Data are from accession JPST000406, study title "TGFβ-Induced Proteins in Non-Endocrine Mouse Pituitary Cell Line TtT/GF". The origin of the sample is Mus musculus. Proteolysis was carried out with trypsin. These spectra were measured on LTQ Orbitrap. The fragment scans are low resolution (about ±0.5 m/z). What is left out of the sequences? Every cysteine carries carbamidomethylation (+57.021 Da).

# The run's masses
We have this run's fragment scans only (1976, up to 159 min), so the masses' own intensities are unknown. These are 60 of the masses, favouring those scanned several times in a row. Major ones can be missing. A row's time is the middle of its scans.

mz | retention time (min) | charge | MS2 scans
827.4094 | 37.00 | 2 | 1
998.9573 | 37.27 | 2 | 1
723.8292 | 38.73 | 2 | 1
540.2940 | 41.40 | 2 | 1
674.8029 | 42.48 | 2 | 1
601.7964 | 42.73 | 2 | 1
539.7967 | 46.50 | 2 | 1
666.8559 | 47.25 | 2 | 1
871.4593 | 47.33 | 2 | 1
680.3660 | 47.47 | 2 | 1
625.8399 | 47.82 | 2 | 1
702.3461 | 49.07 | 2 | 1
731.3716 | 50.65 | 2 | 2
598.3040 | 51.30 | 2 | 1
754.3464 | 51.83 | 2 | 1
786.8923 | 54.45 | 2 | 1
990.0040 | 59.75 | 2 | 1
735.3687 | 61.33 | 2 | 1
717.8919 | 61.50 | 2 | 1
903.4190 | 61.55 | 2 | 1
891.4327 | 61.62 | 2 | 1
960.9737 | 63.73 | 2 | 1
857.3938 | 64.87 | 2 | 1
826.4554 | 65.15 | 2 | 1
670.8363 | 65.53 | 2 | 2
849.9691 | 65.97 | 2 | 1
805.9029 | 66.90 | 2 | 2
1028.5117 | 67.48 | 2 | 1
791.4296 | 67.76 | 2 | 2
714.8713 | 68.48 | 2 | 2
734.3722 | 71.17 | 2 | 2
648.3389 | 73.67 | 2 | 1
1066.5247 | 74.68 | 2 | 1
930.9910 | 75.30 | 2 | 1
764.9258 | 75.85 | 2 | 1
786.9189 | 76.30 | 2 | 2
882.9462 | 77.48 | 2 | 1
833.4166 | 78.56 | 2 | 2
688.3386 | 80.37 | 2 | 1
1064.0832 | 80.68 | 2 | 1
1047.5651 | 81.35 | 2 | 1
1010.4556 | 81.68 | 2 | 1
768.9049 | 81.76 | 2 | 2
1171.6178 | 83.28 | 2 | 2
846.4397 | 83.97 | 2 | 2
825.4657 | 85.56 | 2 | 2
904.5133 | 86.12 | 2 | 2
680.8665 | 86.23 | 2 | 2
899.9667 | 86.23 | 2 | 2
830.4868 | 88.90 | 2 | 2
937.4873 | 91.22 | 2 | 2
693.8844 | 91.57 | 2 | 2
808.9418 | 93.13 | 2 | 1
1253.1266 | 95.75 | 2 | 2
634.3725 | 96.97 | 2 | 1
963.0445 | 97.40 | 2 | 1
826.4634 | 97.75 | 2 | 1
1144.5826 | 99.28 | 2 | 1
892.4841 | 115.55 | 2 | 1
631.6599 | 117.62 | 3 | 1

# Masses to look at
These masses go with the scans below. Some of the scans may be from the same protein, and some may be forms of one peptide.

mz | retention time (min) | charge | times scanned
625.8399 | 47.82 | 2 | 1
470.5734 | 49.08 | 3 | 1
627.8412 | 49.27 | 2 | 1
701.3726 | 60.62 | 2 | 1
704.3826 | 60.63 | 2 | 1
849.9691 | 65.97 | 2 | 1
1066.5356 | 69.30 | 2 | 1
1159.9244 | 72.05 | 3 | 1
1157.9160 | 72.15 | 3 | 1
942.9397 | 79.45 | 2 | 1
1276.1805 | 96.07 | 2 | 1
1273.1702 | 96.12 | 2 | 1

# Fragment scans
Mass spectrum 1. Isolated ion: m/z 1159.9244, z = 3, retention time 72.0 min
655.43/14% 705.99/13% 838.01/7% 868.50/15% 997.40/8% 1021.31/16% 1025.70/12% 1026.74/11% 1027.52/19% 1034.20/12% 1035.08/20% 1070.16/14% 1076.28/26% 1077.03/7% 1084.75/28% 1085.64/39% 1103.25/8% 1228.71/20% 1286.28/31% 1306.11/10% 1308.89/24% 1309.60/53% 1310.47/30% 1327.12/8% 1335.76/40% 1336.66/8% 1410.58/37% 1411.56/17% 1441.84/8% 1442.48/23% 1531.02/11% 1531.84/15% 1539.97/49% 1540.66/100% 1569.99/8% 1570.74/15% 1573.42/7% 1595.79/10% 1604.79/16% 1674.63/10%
Putative peptide: GLVEPVNVVDNGDGTHTVTYTPSQEGPYIVSVK[Label:13C(6)] (fairly confident)
Source protein: Filamin-B (Flnb, Q80X90)
Ions assigned:
| m/z | ion |
|---|---|
| 868.50 | y8 |
| 1309.60 | y12 |
| 655.43 | y12(2+) |
| 1410.58 | y13 +T |
| 705.99 | y13(2+) |
| 1674.63 | y15 +TY |
| 838.01 | y15(2+) |
| 1085.64 | y20(2+) |
| 1228.71 | y23(2+) +NGD |
| 1286.28 | y24(2+) +D |
| 1335.76 | y25(2+) +V |
| 1442.48 | y27(2+) +NV |
| 1540.66 | y29(2+) +PV |
| 1027.52 | y29(3+) |
| 1070.16 | y30(3+) +E |
| 1103.25 | y31(3+) +V |
| 1306.11 | b25(2+) |
| 1570.74 | b30(2+) |
| 1595.79 | y30-H2O(2+) |
| 1025.70 | b20-H2O(2+) |
| 1604.79 | y30(2+) or b31-H2O(2+) |
| 1310.47 | y12 M+1 |
| 1411.56 | y13 M+1 |

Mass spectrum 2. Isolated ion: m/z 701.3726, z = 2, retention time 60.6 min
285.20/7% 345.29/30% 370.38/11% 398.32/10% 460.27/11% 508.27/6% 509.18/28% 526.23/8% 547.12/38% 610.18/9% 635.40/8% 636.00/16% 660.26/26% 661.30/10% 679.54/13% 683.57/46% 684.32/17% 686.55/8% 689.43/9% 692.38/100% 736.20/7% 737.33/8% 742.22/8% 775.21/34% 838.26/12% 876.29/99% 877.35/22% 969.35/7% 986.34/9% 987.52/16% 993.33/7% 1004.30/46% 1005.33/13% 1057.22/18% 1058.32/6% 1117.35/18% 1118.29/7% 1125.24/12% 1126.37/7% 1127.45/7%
Putative peptide: IGNLQTDLSDGLR (confident)
Source protein: Filamin-B (Flnb, Q80X90)
Ions assigned:
| m/z | ion |
|---|---|
| 345.29 | y3 +GLR |
| 460.27 | y4 +D |
| 547.12 | y5 +S |
| 660.26 | y6 +L |
| 775.21 | y7 +D |
| 876.29 | y8 +T |
| 1004.30 | y9 +Q |
| 1117.35 | y10 +L |
| 285.20 | b3 +IGN |
| 398.32 | b4 +L |
| 526.23 | b5 +Q |
| 742.22 | b7 +TD |
| 1057.22 | b10 +LSD |
| 986.34 | y9-H2O |
| 508.27 | b5-H2O |
| 509.18 | b5-NH3 |
| 610.18 | b6-NH3 |
| 838.26 | b8-NH3 |
| 692.38 | precursor-H2O(2+) |
| 661.30 | y6 M+1 |
| 877.35 | y8 M+1 |
| 1005.33 | y9 M+1 |
| 1058.32 | b10 M+1 |
| 1118.29 | y10 M+1 |

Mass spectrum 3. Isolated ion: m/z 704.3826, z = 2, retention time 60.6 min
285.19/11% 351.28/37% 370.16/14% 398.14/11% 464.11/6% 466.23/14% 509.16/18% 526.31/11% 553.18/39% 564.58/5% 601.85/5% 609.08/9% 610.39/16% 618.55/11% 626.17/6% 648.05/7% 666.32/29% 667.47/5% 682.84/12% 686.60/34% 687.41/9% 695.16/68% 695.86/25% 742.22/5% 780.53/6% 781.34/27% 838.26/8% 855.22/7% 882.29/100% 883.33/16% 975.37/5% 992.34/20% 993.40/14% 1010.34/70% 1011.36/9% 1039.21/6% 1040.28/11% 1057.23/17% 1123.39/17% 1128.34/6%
Against scan 2, the neutral mass is about 6.02 Da heavier. Shared peaks include that scan's b3, b4, b5, b7 and b10. Moved by the same mass: scan 2's y3 to 351.28, y4 to 466.23, y5 to 553.18, y6 to 666.32, y7 to 781.34.
Putative peptide: IGNLQTDLSDGLR[Label:13C(6)] (confident)
Source protein: Filamin-B (Flnb, Q80X90)
Ions assigned:
| m/z | ion |
|---|---|
| 351.28 | y3 +GLR[Label:13C(6)] |
| 466.23 | y4 +D |
| 553.18 | y5 +S |
| 666.32 | y6 +L |
| 781.34 | y7 +D |
| 882.29 | y8 +T |
| 1010.34 | y9 +Q |
| 1123.39 | y10 +L |
| 285.19 | b3 +IGN |
| 398.14 | b4 +L |
| 526.31 | b5 +Q |
| 742.22 | b7 +TD |
| 855.22 | b8 +L |
| 1057.23 | b10 +SD |
| 992.34 | y9-H2O |
| 509.16 | b5-NH3 |
| 838.26 | b8-NH3 |
| 1040.28 | b10-NH3 |
| 370.16 | a4 |
| 610.39 | y11-H2O(2+) or b6-NH3 |
| 695.16 | precursor-H2O(2+) |
| 667.47 | y6 M+1 |
| 883.33 | y8 M+1 |
| 993.40 | y9-H2O M+1 |
| 1011.36 | y9 M+1 |

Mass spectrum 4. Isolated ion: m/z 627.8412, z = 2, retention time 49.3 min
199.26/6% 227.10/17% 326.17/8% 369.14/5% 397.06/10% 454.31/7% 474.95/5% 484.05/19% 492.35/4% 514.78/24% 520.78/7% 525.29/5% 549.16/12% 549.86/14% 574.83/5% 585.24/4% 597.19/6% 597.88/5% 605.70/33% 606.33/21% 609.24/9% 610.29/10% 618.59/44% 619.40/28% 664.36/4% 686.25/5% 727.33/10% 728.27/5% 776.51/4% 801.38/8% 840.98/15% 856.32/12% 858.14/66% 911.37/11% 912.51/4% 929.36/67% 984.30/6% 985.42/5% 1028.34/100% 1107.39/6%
Putative peptide: ILVAGDTMDSVK[Label:13C(6)] (confident)
Source protein: AP-2 complex subunit alpha-2 (Ap2a2, P17427)
Ions assigned:
| m/z | ion |
|---|---|
| 585.24 | y5 |
| 686.25 | y6 +T |
| 858.14 | y8 +GD |
| 929.36 | y9 +A |
| 1028.34 | y10 +V |
| 514.78 | y10(2+) |
| 227.10 | b2 +IL |
| 326.17 | b3 +V |
| 397.06 | b4 +A |
| 911.37 | y9-H2O |
| 199.26 | a2 |
| 369.14 | a4 |
| 801.38 | y7 or b8 |
| 618.59 | precursor-H2O(2+) |
| 912.51 | y9-H2O M+1 |

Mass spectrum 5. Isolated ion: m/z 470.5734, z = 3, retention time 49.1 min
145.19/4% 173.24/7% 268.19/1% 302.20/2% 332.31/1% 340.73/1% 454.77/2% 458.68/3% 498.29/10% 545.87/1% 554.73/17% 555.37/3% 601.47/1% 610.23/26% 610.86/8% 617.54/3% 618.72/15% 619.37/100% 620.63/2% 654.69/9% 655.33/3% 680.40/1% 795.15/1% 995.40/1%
Putative peptide: TAELSLDQFHDK[Label:13C(6)] (confident)
Source protein: Calnexin (Canx, P35564)
Ions assigned:
| m/z | ion |
|---|---|
| 268.19 | y2 +DK[Label:13C(6)] |
| 680.40 | y5 +QFH |
| 454.77 | y7(2+) +LD |
| 498.29 | y8(2+) +S |
| 554.73 | y9(2+) +L |
| 619.37 | y10(2+) +E |
| 654.69 | y11(2+) +A |
| 173.24 | b2 +TA |
| 302.20 | b3 +E |
| 610.23 | y10-H2O(2+) |
| 145.19 | a2 |

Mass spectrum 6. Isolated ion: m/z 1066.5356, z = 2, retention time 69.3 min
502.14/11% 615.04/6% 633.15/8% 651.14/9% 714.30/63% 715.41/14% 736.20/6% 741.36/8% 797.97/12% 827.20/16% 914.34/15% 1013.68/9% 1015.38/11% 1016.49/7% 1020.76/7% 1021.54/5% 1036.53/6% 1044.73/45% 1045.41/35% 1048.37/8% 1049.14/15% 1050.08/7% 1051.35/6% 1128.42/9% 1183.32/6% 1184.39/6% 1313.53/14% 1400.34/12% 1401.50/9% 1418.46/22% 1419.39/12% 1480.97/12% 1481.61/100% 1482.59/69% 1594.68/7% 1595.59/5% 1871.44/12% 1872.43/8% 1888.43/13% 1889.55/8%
Putative peptide: YESSALPAGQLTSLPDYASR[Label:13C(6)] (fairly confident)
Source protein: Heat shock protein 75 kDa, mitochondrial (Trap1, Q9CQN1)
Ions assigned:
| m/z | ion |
|---|---|
| 502.14 | y4 |
| 714.30 | y6 +PD |
| 827.20 | y7 +L |
| 914.34 | y8 +S |
| 1015.38 | y9 +T |
| 1128.42 | y10 +L |
| 1313.53 | y12 +GQ |
| 1481.61 | y14 +PA |
| 741.36 | y14(2+) |
| 1594.68 | y15 +L |
| 797.97 | y15(2+) |
| 651.14 | b6 |
| 1418.46 | b14 |
| 633.15 | b6-H2O |
| 715.41 | y6 M+1 |
| 1016.49 | y9 M+1 |
| 1419.39 | b14 M+1 |
| 1482.59 | y14 M+1 |
| 1595.59 | y15 M+1 |

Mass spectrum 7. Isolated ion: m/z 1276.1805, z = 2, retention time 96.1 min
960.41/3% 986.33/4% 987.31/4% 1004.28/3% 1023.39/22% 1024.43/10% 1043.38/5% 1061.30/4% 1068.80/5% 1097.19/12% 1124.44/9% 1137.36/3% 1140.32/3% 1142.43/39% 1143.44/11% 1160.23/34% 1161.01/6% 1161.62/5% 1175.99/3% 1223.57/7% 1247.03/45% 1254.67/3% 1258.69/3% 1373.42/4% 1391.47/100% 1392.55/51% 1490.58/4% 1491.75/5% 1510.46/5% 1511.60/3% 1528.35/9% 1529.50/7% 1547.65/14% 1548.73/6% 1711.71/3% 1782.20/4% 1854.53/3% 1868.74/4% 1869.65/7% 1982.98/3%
Putative peptide: VTASGPGLSAYGVPASLPVEFAIDAR[Label:13C(6)] (fairly confident)
Source protein: Filamin-B (Flnb, Q80X90)
Ions assigned:
| m/z | ion |
|---|---|
| 1023.39 | y9 |
| 1223.57 | y11 +SL |
| 1391.47 | y13 +PA |
| 1490.58 | y14 +V |
| 1547.65 | y15 +G |
| 1868.74 | y18 +SAY |
| 1097.19 | y22(2+) |
| 1140.32 | y23(2+) +S |
| 1175.99 | y24(2+) +A |
| 1004.28 | b11 |
| 1061.30 | b12 +G |
| 1160.23 | b13 +V |
| 1528.35 | b17 |
| 1373.42 | y13-H2O |
| 986.33 | b11-H2O |
| 987.31 | b11-NH3 |
| 1043.38 | b12-H2O |
| 1142.43 | b13-H2O |
| 1510.46 | b17-H2O |
| 1982.98 | b21-H2O |
| 1024.43 | y9 M+1 |
| 1143.44 | b13-H2O M+1 |
| 1392.55 | y13 M+1 |
| 1491.75 | y14 M+1 |
| 1511.60 | b17-H2O M+1 |
| 1548.73 | y15 M+1 |

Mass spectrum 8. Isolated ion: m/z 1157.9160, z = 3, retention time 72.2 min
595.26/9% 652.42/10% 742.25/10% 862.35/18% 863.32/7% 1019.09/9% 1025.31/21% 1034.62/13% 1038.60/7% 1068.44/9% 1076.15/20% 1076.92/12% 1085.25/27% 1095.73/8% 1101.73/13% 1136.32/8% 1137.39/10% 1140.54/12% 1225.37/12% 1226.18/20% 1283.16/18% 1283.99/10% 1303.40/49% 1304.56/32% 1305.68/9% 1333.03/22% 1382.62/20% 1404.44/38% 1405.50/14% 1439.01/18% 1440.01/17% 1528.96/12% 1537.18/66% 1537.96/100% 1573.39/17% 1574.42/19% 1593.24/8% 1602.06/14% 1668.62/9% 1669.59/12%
Relative to scan 1, the neutral mass is about 6.03 Da lighter. Shifted by that mass, divided by the ion's charge: that scan's y8 to 862.35, y12 to 1303.40, y12(2+) to 652.42, y13 to 1404.44, y15 to 1668.62.
Putative peptide: GLVEPVNVVDNGDGTHTVTYTPSQEGPYIVSVK (fairly confident)
Source protein: Filamin-B (Flnb, Q80X90)
Ions assigned:
| m/z | ion |
|---|---|
| 862.35 | y8 |
| 1303.40 | y12 |
| 652.42 | y12(2+) |
| 1404.44 | y13 +T |
| 1668.62 | y15 +TY |
| 1140.54 | y21(2+) |
| 1225.37 | y23(2+) +NG |
| 1283.16 | y24(2+) +D |
| 1333.03 | y25(2+) +V |
| 1439.01 | y27(2+) +NV |
| 1537.18 | y29(2+) +PV |
| 1602.06 | y30(2+) +E |
| 595.26 | b6 |
| 1136.32 | b11 |
| 1034.62 | b20(2+) |
| 1085.25 | b21(2+) +T |
| 1382.62 | b27(2+) |
| 1025.31 | b20-H2O(2+) or y29(3+) |
| 863.32 | y8 M+1 |
| 1304.56 | y12 M+1 |
| 1405.50 | y13 M+1 |
| 1669.59 | y15 M+1 |

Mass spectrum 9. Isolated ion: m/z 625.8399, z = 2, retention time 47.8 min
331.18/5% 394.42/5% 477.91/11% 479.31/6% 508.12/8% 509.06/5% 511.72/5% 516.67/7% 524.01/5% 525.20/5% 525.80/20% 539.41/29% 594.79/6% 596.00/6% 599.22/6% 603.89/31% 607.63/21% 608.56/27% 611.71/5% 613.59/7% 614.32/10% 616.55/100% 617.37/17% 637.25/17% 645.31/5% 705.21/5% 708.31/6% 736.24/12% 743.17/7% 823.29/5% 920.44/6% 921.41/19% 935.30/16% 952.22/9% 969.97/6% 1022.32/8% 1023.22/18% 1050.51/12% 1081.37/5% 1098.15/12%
Putative peptide: SLEGQVENLQK[Label:13C(6)] (confident)
Source protein: Nucleoprotein TPR (Tpr, F6ZDS4)
Ions assigned:
| m/z | ion |
|---|---|
| 508.12 | y4 |
| 637.25 | y5 +E |
| 736.24 | y6 +V |
| 921.41 | y8 +GQ |
| 1050.51 | y9 +E |
| 525.80 | y9(2+) |
| 614.32 | b6 |
| 743.17 | b7 +E |
| 952.22 | b9-H2O |
| 1081.37 | b10-NH3 |
| 616.55 | precursor-H2O(2+) |

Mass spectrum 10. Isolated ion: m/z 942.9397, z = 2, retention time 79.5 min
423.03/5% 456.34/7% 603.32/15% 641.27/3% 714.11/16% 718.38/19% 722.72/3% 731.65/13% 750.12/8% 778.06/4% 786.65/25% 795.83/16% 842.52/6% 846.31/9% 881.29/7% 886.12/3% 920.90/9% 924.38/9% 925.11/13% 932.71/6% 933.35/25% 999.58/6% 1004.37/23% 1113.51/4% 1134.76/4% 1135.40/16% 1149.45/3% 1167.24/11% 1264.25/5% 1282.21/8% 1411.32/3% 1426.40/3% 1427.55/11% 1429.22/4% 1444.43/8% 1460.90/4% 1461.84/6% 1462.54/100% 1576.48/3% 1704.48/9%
Putative peptide: FFQPTEMASQDFFQR[Label:13C(6)] (confident)
Source protein: AP-2 complex subunit alpha-2 (Ap2a2, P17427)
Ions assigned:
| m/z | ion |
|---|---|
| 456.34 | y3 +FQR[Label:13C(6)] |
| 603.32 | y4 +F |
| 718.38 | y5 +D |
| 846.31 | y6 +Q |
| 933.35 | y7 +S |
| 1004.37 | y8 +A |
| 1135.40 | y9 +M |
| 1462.54 | y12 +PTE |
| 731.65 | y12(2+) |
| 795.83 | y13(2+) +Q |
| 423.03 | b3 +FFQ |
| 750.12 | b6 +PTE |
| 881.29 | b7 +M |
| 1167.24 | b10 +ASQ |
| 1282.21 | b11 +D |
| 1576.48 | b13 +FF |
| 1704.48 | b14 +Q |
| 1444.43 | y12-H2O |
| 722.72 | y12-H2O(2+) |
| 1149.45 | b10-H2O |
| 1411.32 | b12-H2O |
| 924.38 | a8 |

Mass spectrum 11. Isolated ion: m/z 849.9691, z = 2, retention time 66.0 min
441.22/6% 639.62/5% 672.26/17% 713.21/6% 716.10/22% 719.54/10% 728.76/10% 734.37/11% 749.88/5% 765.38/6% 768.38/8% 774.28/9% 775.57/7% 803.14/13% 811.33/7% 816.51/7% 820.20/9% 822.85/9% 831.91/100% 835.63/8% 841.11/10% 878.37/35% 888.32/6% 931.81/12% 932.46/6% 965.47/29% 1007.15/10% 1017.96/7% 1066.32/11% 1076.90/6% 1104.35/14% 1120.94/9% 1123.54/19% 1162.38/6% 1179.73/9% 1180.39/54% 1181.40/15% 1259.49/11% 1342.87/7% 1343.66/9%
Putative peptide: ELLYGGTSPTAETILK[Label:13C(6)] (fairly confident)
Source protein: Double-stranded RNA-binding protein Staufen homolog 1 (Stau1, Q9Z108)
Ions assigned:
| m/z | ion |
|---|---|
| 878.37 | y8 |
| 965.47 | y9 +S |
| 1066.32 | y10 +T |
| 1123.54 | y11 +G |
| 1180.39 | y12 +G |
| 1343.66 | y13 +Y |
| 672.26 | y13(2+) |
| 728.76 | y14(2+) +L |
| 734.37 | b7 |
| 1162.38 | y12-H2O |
| 716.10 | b7-H2O |
| 841.11 | precursor-H2O(2+) |
| 1181.40 | y12 M+1 |

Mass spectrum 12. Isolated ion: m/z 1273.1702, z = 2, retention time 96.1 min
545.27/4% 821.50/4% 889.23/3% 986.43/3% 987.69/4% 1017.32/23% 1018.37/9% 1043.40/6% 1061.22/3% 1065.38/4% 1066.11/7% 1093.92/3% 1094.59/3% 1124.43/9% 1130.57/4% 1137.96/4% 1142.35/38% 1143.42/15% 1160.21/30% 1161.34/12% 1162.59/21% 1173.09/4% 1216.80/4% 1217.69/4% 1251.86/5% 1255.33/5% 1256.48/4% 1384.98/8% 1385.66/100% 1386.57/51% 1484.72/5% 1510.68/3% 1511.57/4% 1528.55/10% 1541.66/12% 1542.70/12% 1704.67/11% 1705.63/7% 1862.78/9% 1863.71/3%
Against scan 7, this peptide measures about 6.02 Da lighter. Shared peaks include scan 7's b12, b13 and b17. Shifted by that mass: that scan's y9 to 1017.32, y13 to 1385.66, y14 to 1484.72, y15 to 1541.66, y18 to 1862.78.
Putative peptide: VTASGPGLSAYGVPASLPVEFAIDAR (confident)
Source protein: Filamin-B (Flnb, Q80X90)
Ions assigned:
| m/z | ion |
|---|---|
| 545.27 | y5 |
| 1017.32 | y9 |
| 1130.57 | y10 +L |
| 1385.66 | y13 +PAS |
| 1484.72 | y14 +V |
| 1541.66 | y15 +G |
| 1704.67 | y16 +Y |
| 1862.78 | y18 +SA |
| 1065.38 | y21(2+) +PGL |
| 1093.92 | y22(2+) +G |
| 1173.09 | y24(2+) +AS |
| 1061.22 | b12 |
| 1160.21 | b13 +V |
| 1528.55 | b17 |
| 986.43 | b11-H2O |
| 1043.40 | b12-H2O |
| 1142.35 | b13-H2O |
| 1510.68 | b17-H2O |
| 1511.57 | b17-NH3 |
| 1018.37 | y9 M+1 |
| 1143.42 | b13-H2O M+1 |
| 1161.34 | b13 M+1 |
| 1386.57 | y13 M+1 |
| 1542.70 | y15 M+1 |
| 1705.63 | y16 M+1 |
| 1863.71 | y18 M+1 |

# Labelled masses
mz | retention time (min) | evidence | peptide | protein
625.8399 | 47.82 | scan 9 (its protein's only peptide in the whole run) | SLEGQVENLQK[Label:13C(6)] | Tpr (rests on one peptide)
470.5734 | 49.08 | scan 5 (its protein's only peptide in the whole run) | TAELSLDQFHDK[Label:13C(6)] | Canx (rests on one peptide)
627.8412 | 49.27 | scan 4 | ILVAGDTMDSVK[Label:13C(6)] | Ap2a2
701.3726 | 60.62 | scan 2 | IGNLQTDLSDGLR | Flnb
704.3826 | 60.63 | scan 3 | IGNLQTDLSDGLR[Label:13C(6)] | Flnb
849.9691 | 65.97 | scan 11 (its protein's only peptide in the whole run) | ELLYGGTSPTAETILK[Label:13C(6)] | Stau1 (rests on one peptide)
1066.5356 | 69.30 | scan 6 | YESSALPAGQLTSLPDYASR[Label:13C(6)] | Trap1
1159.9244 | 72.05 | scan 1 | GLVEPVNVVDNGDGTHTVTYTPSQEGPYIVSVK[Label:13C(6)] | Flnb
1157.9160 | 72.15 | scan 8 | GLVEPVNVVDNGDGTHTVTYTPSQEGPYIVSVK | Flnb
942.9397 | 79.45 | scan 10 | FFQPTEMASQDFFQR[Label:13C(6)] | Ap2a2
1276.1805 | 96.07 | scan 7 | VTASGPGLSAYGVPASLPVEFAIDAR[Label:13C(6)] | Flnb
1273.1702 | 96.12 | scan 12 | VTASGPGLSAYGVPASLPVEFAIDAR | Flnb

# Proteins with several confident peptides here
- Scans 1, 2, 3, 7, 8 and 12: 3 peptides of Filamin-B (Flnb, Q80X90). These scans cover residues 37-49, 1464-1496 and 1520-1545 of its 2602 residues.
- Scans 4 and 10: 2 peptides of AP-2 complex subunit alpha-2 (Ap2a2, P17427). These scans cover residues 154-165 and 825-839 of its 938 residues.